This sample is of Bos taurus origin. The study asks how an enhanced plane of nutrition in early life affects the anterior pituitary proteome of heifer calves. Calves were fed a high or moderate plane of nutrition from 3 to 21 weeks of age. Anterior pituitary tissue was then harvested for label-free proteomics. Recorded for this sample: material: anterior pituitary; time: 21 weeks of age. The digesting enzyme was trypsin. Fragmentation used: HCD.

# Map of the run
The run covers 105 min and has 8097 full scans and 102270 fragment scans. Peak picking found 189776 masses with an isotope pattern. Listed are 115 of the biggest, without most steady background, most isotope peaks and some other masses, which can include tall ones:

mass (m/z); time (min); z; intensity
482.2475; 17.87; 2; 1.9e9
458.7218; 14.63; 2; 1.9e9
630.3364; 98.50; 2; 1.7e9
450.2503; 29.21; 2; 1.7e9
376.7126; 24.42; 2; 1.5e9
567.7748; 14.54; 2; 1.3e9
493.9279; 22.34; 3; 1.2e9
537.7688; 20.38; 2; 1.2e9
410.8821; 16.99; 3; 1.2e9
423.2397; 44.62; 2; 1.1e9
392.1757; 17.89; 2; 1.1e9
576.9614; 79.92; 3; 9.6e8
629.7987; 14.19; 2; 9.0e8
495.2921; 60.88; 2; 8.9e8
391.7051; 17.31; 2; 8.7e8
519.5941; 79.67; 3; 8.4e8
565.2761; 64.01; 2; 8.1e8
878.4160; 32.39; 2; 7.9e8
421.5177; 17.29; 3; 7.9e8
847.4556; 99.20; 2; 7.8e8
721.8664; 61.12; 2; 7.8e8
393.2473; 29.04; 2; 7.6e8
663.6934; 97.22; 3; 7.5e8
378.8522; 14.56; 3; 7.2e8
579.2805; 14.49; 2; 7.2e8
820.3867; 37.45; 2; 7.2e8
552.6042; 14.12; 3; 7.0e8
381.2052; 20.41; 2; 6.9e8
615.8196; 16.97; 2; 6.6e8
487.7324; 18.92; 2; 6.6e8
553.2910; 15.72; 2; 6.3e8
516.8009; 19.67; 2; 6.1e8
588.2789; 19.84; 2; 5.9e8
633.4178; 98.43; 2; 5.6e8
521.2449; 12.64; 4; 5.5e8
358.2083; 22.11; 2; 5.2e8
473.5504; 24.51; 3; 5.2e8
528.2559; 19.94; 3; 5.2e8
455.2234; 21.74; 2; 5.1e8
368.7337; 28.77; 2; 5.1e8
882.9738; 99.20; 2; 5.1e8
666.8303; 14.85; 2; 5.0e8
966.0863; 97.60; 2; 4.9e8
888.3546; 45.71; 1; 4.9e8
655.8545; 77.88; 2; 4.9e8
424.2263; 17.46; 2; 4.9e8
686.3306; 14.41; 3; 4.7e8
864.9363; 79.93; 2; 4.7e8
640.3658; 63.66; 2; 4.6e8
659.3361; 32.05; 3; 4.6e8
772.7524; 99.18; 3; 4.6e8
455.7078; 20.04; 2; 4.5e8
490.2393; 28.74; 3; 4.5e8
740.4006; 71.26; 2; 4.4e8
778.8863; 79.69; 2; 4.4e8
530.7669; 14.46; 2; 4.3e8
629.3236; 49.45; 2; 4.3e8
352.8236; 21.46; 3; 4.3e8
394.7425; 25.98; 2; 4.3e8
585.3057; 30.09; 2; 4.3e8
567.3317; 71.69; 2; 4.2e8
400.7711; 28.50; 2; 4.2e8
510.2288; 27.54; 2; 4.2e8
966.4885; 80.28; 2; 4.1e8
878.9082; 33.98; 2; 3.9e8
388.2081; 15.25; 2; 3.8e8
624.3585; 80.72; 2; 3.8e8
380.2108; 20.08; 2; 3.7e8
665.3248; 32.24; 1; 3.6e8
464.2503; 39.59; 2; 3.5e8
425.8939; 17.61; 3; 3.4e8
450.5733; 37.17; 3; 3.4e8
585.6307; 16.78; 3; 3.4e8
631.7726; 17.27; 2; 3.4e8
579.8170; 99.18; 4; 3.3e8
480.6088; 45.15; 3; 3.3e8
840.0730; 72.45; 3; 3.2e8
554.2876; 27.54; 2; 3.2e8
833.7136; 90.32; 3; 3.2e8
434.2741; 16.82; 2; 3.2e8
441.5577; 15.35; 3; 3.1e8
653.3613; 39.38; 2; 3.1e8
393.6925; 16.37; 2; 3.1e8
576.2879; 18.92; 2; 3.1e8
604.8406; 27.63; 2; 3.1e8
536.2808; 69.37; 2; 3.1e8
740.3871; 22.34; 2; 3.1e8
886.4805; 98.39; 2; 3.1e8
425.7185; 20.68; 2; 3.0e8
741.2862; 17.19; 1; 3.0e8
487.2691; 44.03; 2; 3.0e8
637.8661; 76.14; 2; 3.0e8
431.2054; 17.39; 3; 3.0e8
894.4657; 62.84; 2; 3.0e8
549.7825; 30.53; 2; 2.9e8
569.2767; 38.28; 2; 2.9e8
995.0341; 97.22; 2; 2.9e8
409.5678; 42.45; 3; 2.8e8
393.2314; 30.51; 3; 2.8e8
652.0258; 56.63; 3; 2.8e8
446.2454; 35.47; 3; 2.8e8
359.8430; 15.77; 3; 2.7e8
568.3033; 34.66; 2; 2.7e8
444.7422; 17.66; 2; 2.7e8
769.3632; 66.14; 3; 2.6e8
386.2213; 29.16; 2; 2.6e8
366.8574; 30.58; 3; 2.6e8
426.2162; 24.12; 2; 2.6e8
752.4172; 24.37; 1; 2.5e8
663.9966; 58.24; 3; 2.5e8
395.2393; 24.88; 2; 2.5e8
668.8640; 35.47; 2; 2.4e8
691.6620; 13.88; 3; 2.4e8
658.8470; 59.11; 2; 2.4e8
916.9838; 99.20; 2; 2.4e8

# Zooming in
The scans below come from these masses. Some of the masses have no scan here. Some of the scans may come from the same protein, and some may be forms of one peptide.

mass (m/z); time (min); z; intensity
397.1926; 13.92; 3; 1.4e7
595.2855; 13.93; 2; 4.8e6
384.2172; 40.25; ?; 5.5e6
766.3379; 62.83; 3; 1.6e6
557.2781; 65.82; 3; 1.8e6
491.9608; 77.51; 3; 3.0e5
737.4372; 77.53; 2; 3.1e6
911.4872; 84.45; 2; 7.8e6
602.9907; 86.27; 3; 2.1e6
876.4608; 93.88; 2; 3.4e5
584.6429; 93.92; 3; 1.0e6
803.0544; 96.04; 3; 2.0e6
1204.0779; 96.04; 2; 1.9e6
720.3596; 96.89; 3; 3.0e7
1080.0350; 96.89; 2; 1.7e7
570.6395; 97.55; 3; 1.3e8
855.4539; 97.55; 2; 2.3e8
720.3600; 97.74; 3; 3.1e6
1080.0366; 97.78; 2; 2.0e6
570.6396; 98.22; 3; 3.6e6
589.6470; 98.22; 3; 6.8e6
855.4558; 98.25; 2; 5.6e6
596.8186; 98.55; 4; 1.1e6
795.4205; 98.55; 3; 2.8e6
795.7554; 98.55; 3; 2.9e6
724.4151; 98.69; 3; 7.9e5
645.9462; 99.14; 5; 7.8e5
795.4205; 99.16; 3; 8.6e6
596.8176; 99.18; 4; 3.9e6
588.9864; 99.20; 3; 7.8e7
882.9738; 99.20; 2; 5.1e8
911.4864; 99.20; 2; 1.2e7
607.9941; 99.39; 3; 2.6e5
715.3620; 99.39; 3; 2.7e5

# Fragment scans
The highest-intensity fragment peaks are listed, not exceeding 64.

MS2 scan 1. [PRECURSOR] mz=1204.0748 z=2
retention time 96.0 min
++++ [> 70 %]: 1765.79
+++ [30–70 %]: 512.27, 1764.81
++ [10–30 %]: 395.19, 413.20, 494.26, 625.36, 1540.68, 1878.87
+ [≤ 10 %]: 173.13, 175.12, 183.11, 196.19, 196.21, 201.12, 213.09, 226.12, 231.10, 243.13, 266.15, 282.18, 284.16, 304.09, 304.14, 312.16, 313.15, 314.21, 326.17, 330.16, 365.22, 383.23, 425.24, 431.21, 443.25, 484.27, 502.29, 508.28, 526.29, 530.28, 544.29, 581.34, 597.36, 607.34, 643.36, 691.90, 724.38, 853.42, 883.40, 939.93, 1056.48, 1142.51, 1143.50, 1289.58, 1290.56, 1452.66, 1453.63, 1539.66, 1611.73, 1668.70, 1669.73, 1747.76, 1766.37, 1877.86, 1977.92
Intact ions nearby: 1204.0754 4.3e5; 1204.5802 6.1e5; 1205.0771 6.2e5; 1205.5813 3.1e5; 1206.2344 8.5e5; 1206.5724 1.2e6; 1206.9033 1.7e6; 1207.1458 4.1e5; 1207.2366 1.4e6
Labelled peaks:
175.12 → y1 +R
724.38 → y6
853.42 → y7 +E
1142.51 → y10 +SSD
1289.58 → y11 +F
1452.66 → y12 +Y
1539.66 → y13 +S
1764.81 → y16 +PGA
1877.86 → y17 +L
231.10 → b2 +ET
330.16 → b3 +V
431.21 → b4 +T
530.28 → b5 +V
643.36 → b6 +L
1747.76 → y16-17
213.09 → b2-18
312.16 → b3-18
413.20 → b4-18
512.27 → b5-18
625.36 → b6-18
502.29 → a5
226.12 → int. PGA
314.21 → int. TVL
1143.50 → y10+i
Peptide: ETVTVLPGASYFSSDESFAMIR, probability 99%

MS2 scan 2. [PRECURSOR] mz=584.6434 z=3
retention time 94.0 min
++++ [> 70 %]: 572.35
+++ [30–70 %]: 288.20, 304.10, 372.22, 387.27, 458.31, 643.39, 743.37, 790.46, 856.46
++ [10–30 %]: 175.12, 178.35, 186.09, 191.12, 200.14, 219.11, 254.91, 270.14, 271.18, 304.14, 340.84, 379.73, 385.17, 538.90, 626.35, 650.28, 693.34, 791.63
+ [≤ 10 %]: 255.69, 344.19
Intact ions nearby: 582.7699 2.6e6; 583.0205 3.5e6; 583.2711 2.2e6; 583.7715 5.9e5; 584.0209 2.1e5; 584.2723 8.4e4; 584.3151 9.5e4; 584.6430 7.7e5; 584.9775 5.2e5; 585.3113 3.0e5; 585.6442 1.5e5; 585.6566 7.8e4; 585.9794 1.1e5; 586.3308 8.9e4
Labelled peaks:
175.12 → y1 +R
288.20 → y2 +L
387.27 → y3 +V
458.31 → y4 +A
572.35 → y5 +N
643.39 → y6 +A
790.46 → y7 +F
271.18 → y2-17
626.35 → y6-17
186.09 → int. AN
191.12 → int. FA-28
219.11 → int. FA
Peptide: [Acetyl]-FPAM[Oxidation]SLSGLFANAVLR, probability 90%

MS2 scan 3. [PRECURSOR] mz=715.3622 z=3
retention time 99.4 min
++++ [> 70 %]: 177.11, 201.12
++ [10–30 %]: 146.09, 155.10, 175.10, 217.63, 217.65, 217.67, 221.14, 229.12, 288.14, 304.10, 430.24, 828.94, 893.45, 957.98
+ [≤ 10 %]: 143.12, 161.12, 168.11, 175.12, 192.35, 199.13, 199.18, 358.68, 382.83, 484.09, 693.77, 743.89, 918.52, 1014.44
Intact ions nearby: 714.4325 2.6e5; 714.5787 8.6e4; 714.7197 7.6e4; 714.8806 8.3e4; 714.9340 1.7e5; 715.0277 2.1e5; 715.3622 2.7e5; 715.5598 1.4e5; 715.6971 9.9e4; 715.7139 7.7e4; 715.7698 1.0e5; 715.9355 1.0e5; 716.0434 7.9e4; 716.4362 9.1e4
Labelled peaks:
175.12 → y1 +R
430.24 → y4 +GTP
743.89 → y13^2
828.94 → y15^2 +GI
893.45 → y16^2 +E
957.98 → y17^2 +E
229.12 → b2 +DL
201.12 → a2
Peptide: DLEEGILALMREVEDGTPR with an M+1 precursor, probability 90%

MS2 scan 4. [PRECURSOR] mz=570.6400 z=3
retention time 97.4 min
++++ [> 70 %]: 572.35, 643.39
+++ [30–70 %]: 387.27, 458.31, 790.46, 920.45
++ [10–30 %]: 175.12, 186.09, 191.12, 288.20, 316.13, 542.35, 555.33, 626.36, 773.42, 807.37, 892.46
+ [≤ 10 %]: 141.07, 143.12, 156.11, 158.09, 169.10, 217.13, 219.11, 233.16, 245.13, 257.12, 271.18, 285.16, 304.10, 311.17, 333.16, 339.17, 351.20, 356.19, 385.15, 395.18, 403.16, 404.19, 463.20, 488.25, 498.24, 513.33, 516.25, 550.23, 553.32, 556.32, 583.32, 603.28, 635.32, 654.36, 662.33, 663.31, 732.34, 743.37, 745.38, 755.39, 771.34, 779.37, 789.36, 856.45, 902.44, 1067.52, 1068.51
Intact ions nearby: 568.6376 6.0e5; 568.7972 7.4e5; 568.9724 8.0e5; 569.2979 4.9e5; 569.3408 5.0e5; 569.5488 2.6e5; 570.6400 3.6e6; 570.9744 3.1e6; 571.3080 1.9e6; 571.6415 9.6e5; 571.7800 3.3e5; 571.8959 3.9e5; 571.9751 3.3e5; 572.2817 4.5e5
Compared with scan 2, the neutral mass is about 42.01 Da lighter. The peaks in common include that scan's y1, y2, y3, y4, y5, y6 and y7.
Labelled peaks:
175.12 → y1 +R
288.20 → y2 +L
387.27 → y3 +V
458.31 → y4 +A
572.35 → y5 +N
643.39 → y6 +A
790.46 → y7 +F
245.13 → b2 +FP
463.20 → b4 +AM[Oxidation]
550.23 → b5 +S
663.31 → b6 +L
807.37 → b8 +SG
920.45 → b9 +L
1067.52 → b10 +F
158.09 → y1-17
271.18 → y2-17
555.33 → y5-17
626.36 → y6-17
732.34 → b7-18
743.37 → b8-64
789.36 → b8-18
902.44 → b9-18
217.13 → a2
635.32 → a6
779.37 → a8
892.46 → a9
169.10 → int. PA
186.09 → int. AN
191.12 → int. FA-28
219.11 → int. FA
257.12 → int. ANA
285.16 → int. NAV
316.13 → int. PAM[Oxidation]
333.16 → int. FAN
356.19 → int. ANAV
403.16 → int. PAM[Oxidation]S
404.19 → int. FANA
516.25 → int. PAM[Oxidation]SL
603.28 → int. PAM[Oxidation]SLS
Peptide: FPAM[Oxidation]SLSGLFANAVLR, probability 98%

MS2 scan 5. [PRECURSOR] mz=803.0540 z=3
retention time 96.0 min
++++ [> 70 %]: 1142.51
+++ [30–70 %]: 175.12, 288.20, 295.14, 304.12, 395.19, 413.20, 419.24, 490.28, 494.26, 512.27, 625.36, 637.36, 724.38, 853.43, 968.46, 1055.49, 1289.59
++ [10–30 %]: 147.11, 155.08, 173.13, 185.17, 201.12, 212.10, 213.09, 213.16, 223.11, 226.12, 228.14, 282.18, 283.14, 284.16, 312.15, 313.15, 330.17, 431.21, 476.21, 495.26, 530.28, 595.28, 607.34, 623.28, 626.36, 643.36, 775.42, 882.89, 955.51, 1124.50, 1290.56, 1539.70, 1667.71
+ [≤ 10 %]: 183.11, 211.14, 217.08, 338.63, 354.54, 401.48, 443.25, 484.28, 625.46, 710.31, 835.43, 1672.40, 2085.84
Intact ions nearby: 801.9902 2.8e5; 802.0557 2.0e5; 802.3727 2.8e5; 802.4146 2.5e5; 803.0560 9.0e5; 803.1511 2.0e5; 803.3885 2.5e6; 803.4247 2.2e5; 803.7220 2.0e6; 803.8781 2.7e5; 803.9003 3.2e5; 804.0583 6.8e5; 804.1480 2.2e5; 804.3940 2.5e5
Same neutral mass as scan 1, at another charge and at about the same time. Shared peaks include that scan's b4, b5, b6, y1, y6, y7, y10 and y11.
Labelled peaks:
175.12 → y1 +R
288.20 → y2 +I
419.24 → y3 +M
490.28 → y4 +A
637.36 → y5 +F
724.38 → y6 +S
853.43 → y7 +E
968.46 → y8 +D
1055.49 → y9 +S
1142.51 → y10 +S
1289.59 → y11 +F
1539.70 → y13 +SY
1667.71 → y15 +GA
882.89 → y16^2 +P
330.17 → b3 +ETV
431.21 → b4 +T
530.28 → b5 +V
643.36 → b6 +L
955.51 → b10
476.21 → y8-17^2
1124.50 → y10-18
213.09 → b2-18
312.15 → b3-18
413.20 → b4-18
512.27 → b5-18
625.36 → b6-18
155.08 → int. PG
173.13 → int. TV-28
183.11 → int. TV-18
185.17 → int. VL-28
201.12 → int. TV
211.14 → int. LP
213.16 → int. VL
217.08 → int. ES
226.12 → int. PGA
313.15 → int. PGAS
623.28 → int. PGASYF
Peptide: ETVTVLPGASYFSSDESFAMIR, probability 99%

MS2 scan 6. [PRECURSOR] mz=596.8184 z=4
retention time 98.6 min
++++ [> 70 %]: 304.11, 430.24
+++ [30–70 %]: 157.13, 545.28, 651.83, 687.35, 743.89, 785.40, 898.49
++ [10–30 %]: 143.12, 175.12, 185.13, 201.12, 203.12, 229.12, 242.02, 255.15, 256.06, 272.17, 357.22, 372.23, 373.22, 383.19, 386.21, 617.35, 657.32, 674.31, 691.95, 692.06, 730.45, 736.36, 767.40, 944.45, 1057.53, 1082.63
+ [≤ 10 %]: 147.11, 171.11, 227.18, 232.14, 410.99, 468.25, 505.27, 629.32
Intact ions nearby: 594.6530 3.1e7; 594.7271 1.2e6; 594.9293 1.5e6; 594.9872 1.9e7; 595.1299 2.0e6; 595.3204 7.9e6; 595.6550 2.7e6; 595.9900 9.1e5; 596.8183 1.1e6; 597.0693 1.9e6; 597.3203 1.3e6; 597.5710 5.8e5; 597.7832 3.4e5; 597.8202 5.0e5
Labelled peaks:
175.12 → y1 +R
272.17 → y2 +P
373.22 → y3 +T
430.24 → y4 +G
674.31 → y6 +ED
651.83 → y11^2
687.35 → y12^2 +A
743.89 → y13^2 +L
357.22 → b3 +LKD
785.40 → b7
898.49 → b8 +I
255.15 → y2-17
767.40 → b7-18
143.12 → int. GI-28
157.13 → int. LA-28
171.11 → int. GI
185.13 → int. LA
201.12 → int. DL-28
227.18 → int. IL
229.12 → int. DL
Peptide: LKDLEEGILALMREVEDGTPR, probability 99%

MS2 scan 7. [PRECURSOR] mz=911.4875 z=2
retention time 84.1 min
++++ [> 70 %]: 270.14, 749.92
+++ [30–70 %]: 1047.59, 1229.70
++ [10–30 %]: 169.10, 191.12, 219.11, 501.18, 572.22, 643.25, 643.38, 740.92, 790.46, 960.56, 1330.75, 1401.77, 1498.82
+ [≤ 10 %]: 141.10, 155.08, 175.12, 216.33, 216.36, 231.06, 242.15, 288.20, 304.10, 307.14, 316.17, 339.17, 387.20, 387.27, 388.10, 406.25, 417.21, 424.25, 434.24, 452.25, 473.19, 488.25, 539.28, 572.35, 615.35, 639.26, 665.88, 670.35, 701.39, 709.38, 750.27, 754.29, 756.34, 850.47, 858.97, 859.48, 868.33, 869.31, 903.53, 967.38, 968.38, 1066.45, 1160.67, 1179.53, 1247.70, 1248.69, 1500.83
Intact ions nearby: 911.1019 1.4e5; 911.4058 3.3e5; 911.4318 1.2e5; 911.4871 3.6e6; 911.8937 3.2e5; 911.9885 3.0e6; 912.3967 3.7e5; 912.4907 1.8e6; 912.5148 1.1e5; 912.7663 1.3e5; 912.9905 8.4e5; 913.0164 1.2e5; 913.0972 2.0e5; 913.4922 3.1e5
Against scan 4, this peptide measures about 112.06 Da heavier. Recurring here: scan 4's y1, y2, y3, y5, y6 and y7.
Labelled peaks:
175.12 → y1 +R
288.20 → y2 +L
387.27 → y3 +V
572.35 → y5 +NA
643.38 → y6 +A
790.46 → y7 +F
903.53 → y8 +L
960.56 → y9 +G
1047.59 → y10 +S
1160.67 → y11 +L
1247.70 → y12 +S
1229.70 → y12-18
615.35 → y12-18^2
316.17 → int. AFP
387.20 → int. AFPA
1248.69 → y12+i
Peptide: GAFPAMSLSGLFANAVLR, probability 99%

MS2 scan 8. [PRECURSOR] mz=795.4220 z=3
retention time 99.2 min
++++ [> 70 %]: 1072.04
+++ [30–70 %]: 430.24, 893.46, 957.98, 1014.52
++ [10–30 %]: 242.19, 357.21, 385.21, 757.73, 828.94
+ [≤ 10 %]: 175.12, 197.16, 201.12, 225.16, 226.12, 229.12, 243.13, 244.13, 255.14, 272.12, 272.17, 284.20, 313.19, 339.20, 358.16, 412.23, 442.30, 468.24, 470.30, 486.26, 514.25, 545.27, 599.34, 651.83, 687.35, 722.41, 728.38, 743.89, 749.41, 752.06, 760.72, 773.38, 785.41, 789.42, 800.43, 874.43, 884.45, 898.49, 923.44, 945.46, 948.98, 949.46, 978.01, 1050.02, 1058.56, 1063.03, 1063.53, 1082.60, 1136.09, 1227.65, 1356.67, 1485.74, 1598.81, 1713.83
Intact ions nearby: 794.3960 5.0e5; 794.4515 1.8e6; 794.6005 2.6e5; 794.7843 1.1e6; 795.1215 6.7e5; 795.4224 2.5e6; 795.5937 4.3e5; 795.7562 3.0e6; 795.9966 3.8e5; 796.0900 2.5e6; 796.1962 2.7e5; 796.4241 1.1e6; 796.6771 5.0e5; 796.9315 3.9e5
The same neutral mass as scan 6, at another charge. Shared peaks include scan 6's b7, b8, y1, y2, y4, y11^2, y12^2 and y13^2.
Labelled peaks:
175.12 → y1 +R
272.17 → y2 +P
430.24 → y4 +GT
545.27 → y5 +D
773.38 → y7 +VE
651.83 → y11^2
687.35 → y12^2 +A
743.89 → y13^2 +L
800.43 → y14^2 +I
828.94 → y15^2 +G
893.46 → y16^2 +E
957.98 → y17^2 +E
1014.52 → y18^2 +L
1072.04 → y19^2 +D
1136.09 → y20^2 +K
757.73 → y20^3
242.19 → b2 +LK
357.21 → b3 +D
470.30 → b4 +L
599.34 → b5 +E
728.38 → b6 +E
785.41 → b7 +G
898.49 → b8 +I
978.01 → b17^2
255.14 → y2-17
412.23 → y4-18
1356.67 → y12-17
884.45 → y16-18^2
948.98 → y17-18^2
949.46 → y17-17^2
1063.03 → y19-18^2
1063.53 → y19-17^2
225.16 → b2-17
339.20 → b3-18
442.30 → a4
789.42 → p-18^3
201.12 → int. DL-28
229.12 → int. DL
243.13 → int. LE
244.13 → int. KD
284.20 → int. GIL
358.16 → int. DLE
486.26 → int. KDLE
Peptide: LKDLEEGILALMREVEDGTPR, probability 99%

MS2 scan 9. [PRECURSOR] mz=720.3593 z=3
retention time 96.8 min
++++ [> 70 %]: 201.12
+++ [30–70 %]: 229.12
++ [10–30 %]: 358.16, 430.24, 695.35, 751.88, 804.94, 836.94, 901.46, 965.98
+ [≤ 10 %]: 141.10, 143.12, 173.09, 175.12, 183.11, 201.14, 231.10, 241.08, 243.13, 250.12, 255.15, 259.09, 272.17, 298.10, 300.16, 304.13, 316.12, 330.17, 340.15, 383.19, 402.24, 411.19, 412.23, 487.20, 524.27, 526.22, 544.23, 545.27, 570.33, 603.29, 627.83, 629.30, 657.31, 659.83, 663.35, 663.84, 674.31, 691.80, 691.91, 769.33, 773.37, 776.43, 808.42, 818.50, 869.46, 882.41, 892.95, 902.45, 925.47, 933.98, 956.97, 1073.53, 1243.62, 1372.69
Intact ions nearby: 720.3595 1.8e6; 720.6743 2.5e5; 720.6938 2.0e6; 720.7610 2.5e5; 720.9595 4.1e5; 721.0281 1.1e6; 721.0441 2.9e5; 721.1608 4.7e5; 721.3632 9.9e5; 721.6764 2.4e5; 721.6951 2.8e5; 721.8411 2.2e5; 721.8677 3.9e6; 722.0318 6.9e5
Relative to scan 8, the neutral mass is about 225.19 Da lighter. Shared peaks include that scan's y1, y2, y4, y5 and y7.
Labelled peaks:
175.12 → y1 +R
272.17 → y2 +P
430.24 → y4 +GT
545.27 → y5 +D
674.31 → y6 +E
773.37 → y7 +V
603.29 → y10^2 +M[Oxidation]RE
659.83 → y11^2 +L
695.35 → y12^2 +A
751.88 → y13^2 +L
808.42 → y14^2 +I
836.94 → y15^2 +G
901.46 → y16^2 +E
965.98 → y17^2 +E
229.12 → b2 +DL
358.16 → b3 +E
487.20 → b4 +E
544.23 → b5 +G
657.31 → b6 +I
255.15 → y2-17
412.23 → y4-18
627.83 → y11-64^2
663.35 → y12-64^2
804.94 → y15-64^2
869.46 → y16-64^2
892.95 → y16-17^2
933.98 → y17-64^2
956.97 → y17-18^2
340.15 → b3-18
526.22 → b5-18
201.12 → a2
330.17 → a3
231.10 → int. EE-28
241.08 → int. EE-18
243.13 → int. LE
259.09 → int. EE
298.10 → int. EEG-18
300.16 → int. EGI
316.12 → int. EEG
Peptide: DLEEGILALM[Oxidation]REVEDGTPR, probability 99%

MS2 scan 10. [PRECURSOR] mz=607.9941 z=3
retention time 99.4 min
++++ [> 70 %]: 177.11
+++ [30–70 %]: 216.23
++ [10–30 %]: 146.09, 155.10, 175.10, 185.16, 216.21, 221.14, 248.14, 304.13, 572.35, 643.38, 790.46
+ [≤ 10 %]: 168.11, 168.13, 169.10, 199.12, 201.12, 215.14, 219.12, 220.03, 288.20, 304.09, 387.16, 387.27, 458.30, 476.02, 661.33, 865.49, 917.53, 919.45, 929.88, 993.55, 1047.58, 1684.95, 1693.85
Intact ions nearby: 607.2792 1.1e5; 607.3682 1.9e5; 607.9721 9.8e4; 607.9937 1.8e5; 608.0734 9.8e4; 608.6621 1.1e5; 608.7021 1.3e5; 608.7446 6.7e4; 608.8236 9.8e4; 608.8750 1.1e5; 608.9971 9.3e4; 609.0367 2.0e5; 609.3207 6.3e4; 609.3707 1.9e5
Same neutral mass as scan 7, at another charge, but 15 min later. The peaks in common include scan 7's y2, y3, y5, y6, y7 and y10.
Labelled peaks:
288.20 → y2 +LR
387.27 → y3 +V
458.30 → y4 +A
572.35 → y5 +N
643.38 → y6 +A
790.46 → y7 +F
1047.58 → y10 +SGL
919.45 → b10
248.14 → a3
387.16 → int. PAMS
Peptide: GAFPAMSLSGLFANAVLR, probability 90%

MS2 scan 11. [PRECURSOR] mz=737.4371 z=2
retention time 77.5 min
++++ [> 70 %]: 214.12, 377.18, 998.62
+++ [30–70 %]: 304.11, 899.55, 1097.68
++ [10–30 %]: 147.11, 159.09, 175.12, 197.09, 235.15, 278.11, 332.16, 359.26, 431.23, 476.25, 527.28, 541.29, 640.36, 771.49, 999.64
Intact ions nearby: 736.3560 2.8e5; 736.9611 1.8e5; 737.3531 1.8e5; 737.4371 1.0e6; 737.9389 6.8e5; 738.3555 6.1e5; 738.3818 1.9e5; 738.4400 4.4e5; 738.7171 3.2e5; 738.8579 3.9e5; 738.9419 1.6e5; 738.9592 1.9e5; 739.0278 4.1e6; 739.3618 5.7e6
Labelled peaks:
147.11 → y1 +K
359.26 → y3 +VI
771.49 → y7
899.55 → y8 +Q
998.62 → y9 +V
1097.68 → y10 +V
214.12 → b2 +VN
377.18 → b3 +Y
476.25 → b4 +V
197.09 → b2-17
278.11 → int. NY
Peptide: VNYVVQEAIVVIK, probability 99%

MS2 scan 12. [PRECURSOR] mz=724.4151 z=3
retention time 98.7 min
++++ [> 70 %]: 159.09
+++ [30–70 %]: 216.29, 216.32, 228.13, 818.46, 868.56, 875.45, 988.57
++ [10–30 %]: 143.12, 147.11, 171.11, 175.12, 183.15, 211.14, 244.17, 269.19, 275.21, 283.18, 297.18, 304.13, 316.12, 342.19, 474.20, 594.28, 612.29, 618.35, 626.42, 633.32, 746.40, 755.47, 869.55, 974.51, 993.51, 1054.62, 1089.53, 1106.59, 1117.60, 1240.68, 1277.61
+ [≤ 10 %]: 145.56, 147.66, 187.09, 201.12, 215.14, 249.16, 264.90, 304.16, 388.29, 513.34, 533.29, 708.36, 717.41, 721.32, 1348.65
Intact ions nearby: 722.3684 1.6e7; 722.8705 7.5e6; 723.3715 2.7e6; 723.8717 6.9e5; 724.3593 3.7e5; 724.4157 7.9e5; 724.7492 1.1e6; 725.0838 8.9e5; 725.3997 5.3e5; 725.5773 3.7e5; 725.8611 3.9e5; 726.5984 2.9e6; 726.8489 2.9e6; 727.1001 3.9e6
Labelled peaks:
147.11 → y1 +K
275.21 → y2 +K
388.29 → y3 +I
618.35 → y5 +DD
717.41 → y6 +V
818.46 → y7 +T
988.57 → y9 +GL
1117.60 → y10 +E
513.34 → b5
626.42 → b6 +I
755.47 → b7 +E
868.56 → b8 +L
1054.62 → b9 +W
1240.68 → b11 +EG
159.09 → Imm-W
Peptide: KGLTLIELWEGLTVDDIKK, probability 99%
Likely interfering peptide: VAGMDVELTVEER [z=2] - b2 171.11, y1 175.12, b3 228.13, y2 304.16, b5 474.20, y5 633.32, y6 746.40, y7 875.45, y11 1277.61, y12 1348.65

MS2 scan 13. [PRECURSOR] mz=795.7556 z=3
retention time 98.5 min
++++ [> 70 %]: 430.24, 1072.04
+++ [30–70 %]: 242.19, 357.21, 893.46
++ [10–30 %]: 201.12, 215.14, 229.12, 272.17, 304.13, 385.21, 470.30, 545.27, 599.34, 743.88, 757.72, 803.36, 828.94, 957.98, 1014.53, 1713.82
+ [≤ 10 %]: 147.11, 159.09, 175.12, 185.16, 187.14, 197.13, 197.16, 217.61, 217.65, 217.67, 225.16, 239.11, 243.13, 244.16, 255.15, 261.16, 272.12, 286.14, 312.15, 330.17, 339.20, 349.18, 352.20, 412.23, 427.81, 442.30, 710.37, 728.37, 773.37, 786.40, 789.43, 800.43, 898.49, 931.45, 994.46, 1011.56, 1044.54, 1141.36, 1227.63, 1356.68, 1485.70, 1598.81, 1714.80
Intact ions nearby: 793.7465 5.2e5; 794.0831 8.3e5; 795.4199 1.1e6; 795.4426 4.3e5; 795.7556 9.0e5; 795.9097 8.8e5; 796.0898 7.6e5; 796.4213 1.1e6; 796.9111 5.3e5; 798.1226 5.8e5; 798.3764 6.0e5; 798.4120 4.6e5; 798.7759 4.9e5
Labelled peaks:
175.12 → y1 +R
272.17 → y2 +P
430.24 → y4 +GT
545.27 → y5 +D
773.37 → y7 +VE
743.88 → y13^2
800.43 → y14^2 +I
828.94 → y15^2 +G
893.46 → y16^2 +E
957.98 → y17^2 +E
1014.53 → y18^2 +L
1072.04 → y19^2 +D
757.72 → y20^3 +K
242.19 → b2 +LK
357.21 → b3 +D
470.30 → b4 +L
599.34 → b5 +E
728.37 → b6 +E
898.49 → b8 +GI
1011.56 → b9 +L
255.15 → y2-17
412.23 → y4-18
225.16 → b2-17
339.20 → b3-18
710.37 → b6-18
442.30 → a4
201.12 → int. DL-28
215.14 → int. LE-28
229.12 → int. DL
243.13 → int. LE
Peptide: LKDLEEGILALMREVEDGTPR with an M+1 precursor, probability 99%

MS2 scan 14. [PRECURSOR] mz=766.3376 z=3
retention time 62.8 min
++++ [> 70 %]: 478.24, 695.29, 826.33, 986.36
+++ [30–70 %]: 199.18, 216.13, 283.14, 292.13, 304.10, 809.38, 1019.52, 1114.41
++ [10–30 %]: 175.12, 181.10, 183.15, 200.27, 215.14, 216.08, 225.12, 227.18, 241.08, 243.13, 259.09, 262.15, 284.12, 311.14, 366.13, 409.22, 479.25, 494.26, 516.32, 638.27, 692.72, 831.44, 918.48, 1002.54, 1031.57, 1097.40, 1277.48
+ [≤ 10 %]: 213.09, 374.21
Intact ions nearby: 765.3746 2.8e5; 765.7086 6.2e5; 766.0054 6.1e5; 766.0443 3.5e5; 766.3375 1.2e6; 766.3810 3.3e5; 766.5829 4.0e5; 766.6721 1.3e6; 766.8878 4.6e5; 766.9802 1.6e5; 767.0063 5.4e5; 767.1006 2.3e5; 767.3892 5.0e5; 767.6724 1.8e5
Labelled peaks: no assignments
Peptide: no reliable match

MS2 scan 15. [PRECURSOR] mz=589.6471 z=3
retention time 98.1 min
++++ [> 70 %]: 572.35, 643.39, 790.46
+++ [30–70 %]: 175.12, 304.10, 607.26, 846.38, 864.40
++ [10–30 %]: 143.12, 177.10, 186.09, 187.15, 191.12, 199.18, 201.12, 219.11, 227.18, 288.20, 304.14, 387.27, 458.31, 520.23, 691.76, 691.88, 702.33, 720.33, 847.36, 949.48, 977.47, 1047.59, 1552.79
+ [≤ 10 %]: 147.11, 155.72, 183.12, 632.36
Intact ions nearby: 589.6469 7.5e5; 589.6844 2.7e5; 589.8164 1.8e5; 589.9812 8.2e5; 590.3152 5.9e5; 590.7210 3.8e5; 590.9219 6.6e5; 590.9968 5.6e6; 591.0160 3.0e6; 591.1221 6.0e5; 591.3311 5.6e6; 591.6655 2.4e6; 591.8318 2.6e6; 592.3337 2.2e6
Labelled peaks:
175.12 → y1 +R
288.20 → y2 +L
387.27 → y3 +V
458.31 → y4 +A
572.35 → y5 +N
643.39 → y6 +A
790.46 → y7 +F
1047.59 → y10 +SGL
520.23 → b4
607.26 → b5 +S
720.33 → b6 +L
864.40 → b8 +SG
977.47 → b9 +L
702.33 → b6-18
846.38 → b8-18
177.10 → a1
949.48 → a9
186.09 → int. AN
191.12 → int. FA-28
201.12 → int. SL
219.11 → int. FA
Peptide: [Carbamidomethyl]-FPAM[Oxidation]SLSGLFANAVLR, probability 50%; or [Carbamidomethyl]-FP[Oxidation]AMSLSGLFANAVLR, probability 25%

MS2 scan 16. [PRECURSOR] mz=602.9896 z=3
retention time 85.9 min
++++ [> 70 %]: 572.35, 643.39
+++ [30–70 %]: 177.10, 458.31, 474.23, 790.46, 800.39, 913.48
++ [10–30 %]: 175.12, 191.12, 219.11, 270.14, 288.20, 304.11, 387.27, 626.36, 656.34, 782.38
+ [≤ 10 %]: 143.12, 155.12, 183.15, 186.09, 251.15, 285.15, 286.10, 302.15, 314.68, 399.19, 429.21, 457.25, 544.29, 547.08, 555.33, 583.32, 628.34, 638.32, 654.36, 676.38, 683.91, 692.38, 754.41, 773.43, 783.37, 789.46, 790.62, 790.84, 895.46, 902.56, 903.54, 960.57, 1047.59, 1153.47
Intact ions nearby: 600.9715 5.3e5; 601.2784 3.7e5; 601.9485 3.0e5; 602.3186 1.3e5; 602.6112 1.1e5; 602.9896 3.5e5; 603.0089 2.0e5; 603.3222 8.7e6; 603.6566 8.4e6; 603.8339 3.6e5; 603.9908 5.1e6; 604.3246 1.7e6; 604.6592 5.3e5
Compared with scan 7, this peptide measures about 15.01 Da lighter. Shared peaks include scan 7's y2, y3, y5, y6, y7, y8, y9 and y10.
Labelled peaks:
175.12 → y1 +R
288.20 → y2 +L
387.27 → y3 +V
458.31 → y4 +A
572.35 → y5 +N
643.39 → y6 +A
790.46 → y7 +F
903.54 → y8 +L
960.57 → y9 +G
1047.59 → y10 +S
429.21 → b4
555.33 → y5-17
626.36 → y6-17
773.43 → y7-17
186.09 → int. AN
191.12 → int. FA-28
219.11 → int. FA
285.15 → int. NAV
Peptide: [Acetyl]-AFPAMSLSGLFANAVLR, probability 99%

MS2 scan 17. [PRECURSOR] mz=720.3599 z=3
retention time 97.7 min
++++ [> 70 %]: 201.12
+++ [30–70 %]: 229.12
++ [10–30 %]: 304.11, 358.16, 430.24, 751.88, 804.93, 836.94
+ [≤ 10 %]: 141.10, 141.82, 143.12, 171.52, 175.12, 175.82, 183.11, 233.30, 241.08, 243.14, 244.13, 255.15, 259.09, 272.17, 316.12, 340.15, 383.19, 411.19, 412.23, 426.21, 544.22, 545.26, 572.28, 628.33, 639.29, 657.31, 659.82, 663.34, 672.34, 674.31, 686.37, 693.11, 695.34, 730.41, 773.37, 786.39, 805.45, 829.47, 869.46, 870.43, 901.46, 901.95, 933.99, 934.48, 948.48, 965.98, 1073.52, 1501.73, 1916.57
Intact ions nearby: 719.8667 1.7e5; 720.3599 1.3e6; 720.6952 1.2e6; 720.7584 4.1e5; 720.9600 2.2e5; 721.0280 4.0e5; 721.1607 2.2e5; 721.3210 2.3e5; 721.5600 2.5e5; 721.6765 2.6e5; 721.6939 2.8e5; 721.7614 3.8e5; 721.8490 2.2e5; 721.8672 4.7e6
The same precursor as scan 9. The peaks in common include that scan's y6, y7, y11^2, y12^2, y13^2, y15^2, y16^2 and y17^2.
Labelled peaks:
175.12 → y1 +R
272.17 → y2 +P
430.24 → y4 +GT
545.26 → y5 +D
674.31 → y6 +E
773.37 → y7 +V
659.82 → y11^2
695.34 → y12^2 +A
751.88 → y13^2 +L
836.94 → y15^2 +GI
901.46 → y16^2 +E
965.98 → y17^2 +E
229.12 → b2 +DL
358.16 → b3 +E
544.22 → b5 +EG
657.31 → b6 +I
255.15 → y2-17
412.23 → y4-18
663.34 → y12-64^2
804.93 → y15-64^2
869.46 → y16-64^2
340.15 → b3-18
639.29 → b6-18
201.12 → a2
241.08 → int. EE-18
243.14 → int. LE
259.09 → int. EE
316.12 → int. EEG
Peptide: DLEEGILALM[Oxidation]REVEDGTPR, probability 99%

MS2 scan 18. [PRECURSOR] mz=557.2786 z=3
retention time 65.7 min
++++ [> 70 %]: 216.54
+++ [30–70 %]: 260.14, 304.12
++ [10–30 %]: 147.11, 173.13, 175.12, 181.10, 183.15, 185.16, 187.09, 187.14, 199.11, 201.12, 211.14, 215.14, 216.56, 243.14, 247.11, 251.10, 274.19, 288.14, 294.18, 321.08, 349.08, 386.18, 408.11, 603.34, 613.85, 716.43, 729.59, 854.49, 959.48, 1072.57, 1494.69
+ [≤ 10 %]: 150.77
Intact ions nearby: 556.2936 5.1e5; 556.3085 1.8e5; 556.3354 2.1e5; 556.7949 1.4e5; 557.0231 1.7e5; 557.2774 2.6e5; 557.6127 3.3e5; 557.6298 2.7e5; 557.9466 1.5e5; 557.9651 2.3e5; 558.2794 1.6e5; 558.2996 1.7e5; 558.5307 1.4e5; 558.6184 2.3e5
Labelled peaks: no assignments
Peptide: unknown

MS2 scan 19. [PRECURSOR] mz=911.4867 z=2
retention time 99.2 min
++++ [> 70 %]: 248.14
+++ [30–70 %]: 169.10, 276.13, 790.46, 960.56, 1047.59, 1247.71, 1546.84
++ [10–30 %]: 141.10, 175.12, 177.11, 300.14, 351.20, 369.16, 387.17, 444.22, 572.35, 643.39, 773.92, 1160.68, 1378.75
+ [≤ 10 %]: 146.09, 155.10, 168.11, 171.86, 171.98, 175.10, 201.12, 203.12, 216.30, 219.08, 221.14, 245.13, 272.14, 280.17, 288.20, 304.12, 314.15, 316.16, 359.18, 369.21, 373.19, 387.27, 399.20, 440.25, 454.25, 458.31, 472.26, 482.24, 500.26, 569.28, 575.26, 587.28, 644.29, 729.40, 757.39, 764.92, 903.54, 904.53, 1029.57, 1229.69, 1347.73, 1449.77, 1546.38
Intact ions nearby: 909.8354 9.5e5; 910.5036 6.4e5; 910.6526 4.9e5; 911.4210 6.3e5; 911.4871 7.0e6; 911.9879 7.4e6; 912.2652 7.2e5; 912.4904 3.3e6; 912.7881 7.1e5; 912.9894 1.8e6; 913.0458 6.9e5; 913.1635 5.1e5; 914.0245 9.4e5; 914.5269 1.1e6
The same precursor as scan 7, but 15 min later. A modification may sit on another residue here, which would move the fragments between the two sites. The peaks in common include scan 7's y5, y6, y7, y8, y9, y10, y11 and y12.
Labelled peaks:
175.12 → y1 +R
288.20 → y2 +L
387.27 → y3 +V
458.31 → y4 +A
572.35 → y5 +N
643.39 → y6 +A
790.46 → y7 +F
903.54 → y8 +L
960.56 → y9 +G
1047.59 → y10 +S
1160.68 → y11 +L
1247.71 → y12 +S
1378.75 → y13 +M
1449.77 → y14 +A
1546.84 → y15 +P
773.92 → y15^2
276.13 → b2 +[Carbamidomethyl]-AF
373.19 → b3 +P
444.22 → b4 +A
575.26 → b5 +M
764.92 → y15-18^2
644.29 → b6-18
248.14 → a2
141.10 → int. PA-28
169.10 → int. PA
201.12 → int. SL
219.08 → int. MS
245.13 → int. FP
300.14 → int. PAM
316.16 → int. FPA
387.17 → int. PAMS
500.26 → int. PAMSL
587.28 → int. PAMSLS
Peptide: [Carbamidomethyl]-AFPAMSLSGLFANAVLR, probability 70%

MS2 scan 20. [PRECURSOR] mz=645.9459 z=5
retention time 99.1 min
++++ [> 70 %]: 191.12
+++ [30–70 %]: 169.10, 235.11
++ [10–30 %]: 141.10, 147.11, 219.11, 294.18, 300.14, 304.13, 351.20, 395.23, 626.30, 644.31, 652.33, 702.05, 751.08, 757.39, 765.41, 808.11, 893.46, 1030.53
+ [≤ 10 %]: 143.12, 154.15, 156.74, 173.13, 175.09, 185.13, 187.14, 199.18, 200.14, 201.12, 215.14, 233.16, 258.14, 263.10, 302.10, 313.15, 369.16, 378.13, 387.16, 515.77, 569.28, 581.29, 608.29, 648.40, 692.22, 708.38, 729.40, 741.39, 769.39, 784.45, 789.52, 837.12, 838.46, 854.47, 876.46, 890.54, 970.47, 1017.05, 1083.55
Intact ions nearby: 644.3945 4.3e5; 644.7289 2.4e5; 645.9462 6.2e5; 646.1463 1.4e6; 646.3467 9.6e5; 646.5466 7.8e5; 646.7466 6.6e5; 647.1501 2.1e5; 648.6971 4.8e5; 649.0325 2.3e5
Labelled peaks:
147.11 → y1 +K
294.18 → y2 +F
395.23 → y3 +T
581.29 → y5 +AD
652.33 → y6 +A
765.41 → y7 +L
893.46 → y8 +Q
1030.53 → y9 +H
515.77 → y9^2
1017.05 → y18^2
702.05 → y19^3 +A
751.08 → y20^3 +F
219.11 → b2 +AF
876.46 → y8-17
191.12 → a2
258.14 → int. LSG
300.14 → int. PAM
Peptide: AFPAMSLSGLFANAVLRAQHLHQLAADTFK, probability 90%

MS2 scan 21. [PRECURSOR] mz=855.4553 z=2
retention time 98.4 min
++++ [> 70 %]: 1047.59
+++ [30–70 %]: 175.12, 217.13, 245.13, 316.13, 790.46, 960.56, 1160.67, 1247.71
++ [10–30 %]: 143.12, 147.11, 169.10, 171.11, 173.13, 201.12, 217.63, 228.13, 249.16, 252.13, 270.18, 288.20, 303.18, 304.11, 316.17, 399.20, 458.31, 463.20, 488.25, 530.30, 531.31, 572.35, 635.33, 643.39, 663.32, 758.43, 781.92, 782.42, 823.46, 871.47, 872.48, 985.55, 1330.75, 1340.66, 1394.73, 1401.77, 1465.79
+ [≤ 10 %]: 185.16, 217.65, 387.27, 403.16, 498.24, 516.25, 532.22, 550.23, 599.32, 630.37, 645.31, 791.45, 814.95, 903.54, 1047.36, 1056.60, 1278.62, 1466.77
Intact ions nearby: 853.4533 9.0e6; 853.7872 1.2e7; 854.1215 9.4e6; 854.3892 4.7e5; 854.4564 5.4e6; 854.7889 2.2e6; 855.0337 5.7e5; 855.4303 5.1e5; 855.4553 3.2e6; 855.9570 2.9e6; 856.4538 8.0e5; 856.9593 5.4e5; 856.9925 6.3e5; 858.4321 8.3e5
The same neutral mass as scan 4, at another charge. Shared peaks include scan 4's b6, y1, y2, y3, y4, y5, y6 and y7.
Labelled peaks:
175.12 → y1 +R
288.20 → y2 +L
387.27 → y3 +V
458.31 → y4 +A
572.35 → y5 +N
643.39 → y6 +A
790.46 → y7 +F
903.54 → y8 +L
960.56 → y9 +G
1047.59 → y10 +S
1160.67 → y11 +L
1247.71 → y12 +S
1394.73 → y13 +M[Oxidation]
1465.79 → y14 +A
781.92 → y15^2 +P
245.13 → b2 +FP
316.17 → b3 +A
463.20 → b4 +M[Oxidation]
550.23 → b5 +S
663.32 → b6 +L
1330.75 → y13-64
399.20 → b4-64
532.22 → b5-18
599.32 → b6-64
645.31 → b6-18
217.13 → a2
823.46 → p-64^2
143.12 → int. GL-28
169.10 → int. PA
171.11 → int. GL
173.13 → int. SL-28
201.12 → int. SL
316.13 → int. PAM[Oxidation]
403.16 → int. PAM[Oxidation]S
516.25 → int. PAM[Oxidation]SL
782.42 → y15^2+i
Peptide: FPAM[Oxidation]SLSGLFANAVLR, probability 99%

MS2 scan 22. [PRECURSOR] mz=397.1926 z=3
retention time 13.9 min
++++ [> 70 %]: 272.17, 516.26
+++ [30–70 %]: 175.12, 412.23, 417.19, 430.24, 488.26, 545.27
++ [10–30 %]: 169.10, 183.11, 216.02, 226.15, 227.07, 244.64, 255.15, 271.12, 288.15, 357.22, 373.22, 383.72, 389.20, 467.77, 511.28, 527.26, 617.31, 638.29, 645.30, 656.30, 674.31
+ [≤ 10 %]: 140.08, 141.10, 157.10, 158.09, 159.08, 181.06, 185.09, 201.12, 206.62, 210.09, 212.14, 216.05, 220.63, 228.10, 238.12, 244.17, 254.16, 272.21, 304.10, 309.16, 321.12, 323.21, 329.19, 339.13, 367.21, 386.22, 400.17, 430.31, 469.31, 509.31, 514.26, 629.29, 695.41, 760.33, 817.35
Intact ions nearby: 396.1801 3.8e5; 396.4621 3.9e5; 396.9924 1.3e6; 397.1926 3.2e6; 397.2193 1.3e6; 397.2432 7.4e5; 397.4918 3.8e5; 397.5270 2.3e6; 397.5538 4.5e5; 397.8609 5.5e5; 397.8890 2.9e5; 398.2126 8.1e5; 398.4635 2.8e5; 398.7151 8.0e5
Against scan 8, this peptide measures about 1194.69 Da lighter. Shared peaks include scan 8's y1, y2, y4 and y5.
Labelled peaks:
175.12 → y1 +R
272.17 → y2 +P
373.22 → y3 +T
430.24 → y4 +G
545.27 → y5 +D
674.31 → y6 +E
288.15 → b2 +MR
417.19 → b3 +E
516.26 → b4 +V
645.30 → b5 +E
760.33 → b6 +D
817.35 → b7 +G
158.09 → y1-17
254.16 → y2-18
255.15 → y2-17
412.23 → y4-18
206.62 → y4-18^2
527.26 → y5-18
656.30 → y6-18
271.12 → b2-17
400.17 → b3-17
389.20 → a3
488.26 → a4
617.31 → a5
159.08 → int. GT
514.26 → int. REVE
Peptide: MREVEDGTPR, probability 99%

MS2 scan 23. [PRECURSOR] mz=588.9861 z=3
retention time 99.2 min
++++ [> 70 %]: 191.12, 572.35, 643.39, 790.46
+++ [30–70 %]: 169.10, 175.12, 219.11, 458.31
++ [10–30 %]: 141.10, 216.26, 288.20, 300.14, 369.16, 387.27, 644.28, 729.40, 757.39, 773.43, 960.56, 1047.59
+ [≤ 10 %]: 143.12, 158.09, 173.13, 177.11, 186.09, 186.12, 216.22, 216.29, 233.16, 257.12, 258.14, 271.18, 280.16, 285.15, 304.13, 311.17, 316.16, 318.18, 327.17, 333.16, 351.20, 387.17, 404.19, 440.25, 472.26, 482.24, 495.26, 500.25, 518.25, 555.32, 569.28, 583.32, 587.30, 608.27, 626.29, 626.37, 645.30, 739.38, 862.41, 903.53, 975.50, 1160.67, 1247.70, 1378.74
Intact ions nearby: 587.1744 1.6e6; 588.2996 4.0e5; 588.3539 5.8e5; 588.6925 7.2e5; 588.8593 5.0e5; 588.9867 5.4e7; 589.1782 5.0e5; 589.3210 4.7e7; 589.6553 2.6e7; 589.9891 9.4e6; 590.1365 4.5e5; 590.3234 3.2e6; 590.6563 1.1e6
Relative to scan 16, this peptide measures about 42.01 Da lighter. The peaks in common include scan 16's y3, y4, y5, y6, y7, y8, y9 and y10.
Labelled peaks:
175.12 → y1 +R
288.20 → y2 +L
387.27 → y3 +V
458.31 → y4 +A
572.35 → y5 +N
643.39 → y6 +A
790.46 → y7 +F
903.53 → y8 +L
960.56 → y9 +G
1047.59 → y10 +S
1160.67 → y11 +L
1247.70 → y12 +S
1378.74 → y13 +M
219.11 → b2 +AF
316.16 → b3 +P
518.25 → b5 +AM
862.41 → b9
975.50 → b10 +L
158.09 → y1-17
271.18 → y2-17
555.32 → y5-17
773.43 → y7-17
191.12 → a2
583.32 → p-17^3
141.10 → int. PA-28
169.10 → int. PA
186.09 → int. AN
257.12 → int. ANA
258.14 → int. LSG
285.15 → int. NAV
300.14 → int. PAM
318.18 → int. GLF
333.16 → int. FAN
387.17 → int. PAMS
404.19 → int. FANA
500.25 → int. PAMSL
Peptide: AFPAMSLSGLFANAVLR, probability 99%

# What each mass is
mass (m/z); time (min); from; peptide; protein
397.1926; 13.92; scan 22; MREVEDGTPR; a variant or close relative of GH1
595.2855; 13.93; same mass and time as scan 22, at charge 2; MREVEDGTPR; a variant or close relative of GH1
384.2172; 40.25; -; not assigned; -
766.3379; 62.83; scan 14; not assigned; -
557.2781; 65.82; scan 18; not assigned; -
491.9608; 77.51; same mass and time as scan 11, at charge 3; VNYVVQEAIVVIK; a variant or close relative of AP2B1
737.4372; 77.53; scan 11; VNYVVQEAIVVIK; a variant or close relative of AP2B1
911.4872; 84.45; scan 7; GAFPAMSLSGLFANAVLR; GH1
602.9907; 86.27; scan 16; [Acetyl]-AFPAMSLSGLFANAVLR; GH1
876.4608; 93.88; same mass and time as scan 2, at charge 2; [Acetyl]-FPAM[Oxidation]SLSGLFANAVLR; GH1
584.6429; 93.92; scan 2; [Acetyl]-FPAM[Oxidation]SLSGLFANAVLR; GH1
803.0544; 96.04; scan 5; ETVTVLPGASYFSSDESFAMIR; OXCT1
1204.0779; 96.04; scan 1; ETVTVLPGASYFSSDESFAMIR; OXCT1
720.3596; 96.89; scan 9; DLEEGILALM[Oxidation]REVEDGTPR; a variant or close relative of GH1
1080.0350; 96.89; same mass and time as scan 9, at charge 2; DLEEGILALM[Oxidation]REVEDGTPR; a variant or close relative of GH1
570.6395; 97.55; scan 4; FPAM[Oxidation]SLSGLFANAVLR; GH1
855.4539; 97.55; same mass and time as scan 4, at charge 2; FPAM[Oxidation]SLSGLFANAVLR; GH1
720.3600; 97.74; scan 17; DLEEGILALM[Oxidation]REVEDGTPR; a variant or close relative of GH1
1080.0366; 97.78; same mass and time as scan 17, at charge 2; DLEEGILALM[Oxidation]REVEDGTPR; a variant or close relative of GH1
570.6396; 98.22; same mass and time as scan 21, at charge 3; FPAM[Oxidation]SLSGLFANAVLR; GH1
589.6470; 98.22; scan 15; [Carbamidomethyl]-FPAM[Oxidation]SLSGLFANAVLR (only a guess); GH1, if the peptide is right
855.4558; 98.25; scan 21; FPAM[Oxidation]SLSGLFANAVLR; GH1
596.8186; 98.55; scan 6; LKDLEEGILALMREVEDGTPR; a variant or close relative of GH1
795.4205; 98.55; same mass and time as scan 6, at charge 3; LKDLEEGILALMREVEDGTPR; a variant or close relative of GH1
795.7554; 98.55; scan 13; LKDLEEGILALMREVEDGTPR with an M+1 precursor; a variant or close relative of GH1
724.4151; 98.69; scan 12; KGLTLIELWEGLTVDDIKK; OXCT1
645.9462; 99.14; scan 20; AFPAMSLSGLFANAVLRAQHLHQLAADTFK; GH1
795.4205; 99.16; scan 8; LKDLEEGILALMREVEDGTPR; a variant or close relative of GH1
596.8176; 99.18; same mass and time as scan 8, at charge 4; LKDLEEGILALMREVEDGTPR; a variant or close relative of GH1
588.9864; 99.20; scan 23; AFPAMSLSGLFANAVLR; GH1
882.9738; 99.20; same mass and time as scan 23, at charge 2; AFPAMSLSGLFANAVLR; GH1
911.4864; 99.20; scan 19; [Carbamidomethyl]-AFPAMSLSGLFANAVLR (uncertain); GH1, if the peptide is right
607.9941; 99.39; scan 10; GAFPAMSLSGLFANAVLR; GH1
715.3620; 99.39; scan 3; DLEEGILALMREVEDGTPR with an M+1 precursor; a variant or close relative of GH1

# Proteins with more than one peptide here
- Scans 1, 5 and 12: 2 peptides of Succinyl-CoA:3-ketoacid-coenzyme A transferase (OXCT1, Q24JZ7). These scans cover residues 369-390 and 482-500 of its 520 residues.
- Scans 2, 3, 4, 6, 7, 8, 9, 10, 13, 16, 17, 20, 21, 22 and 23: 7 peptides of Somatotropin (GH1, P01246) or of its close relatives. Scans 15 and 19 may belong here too.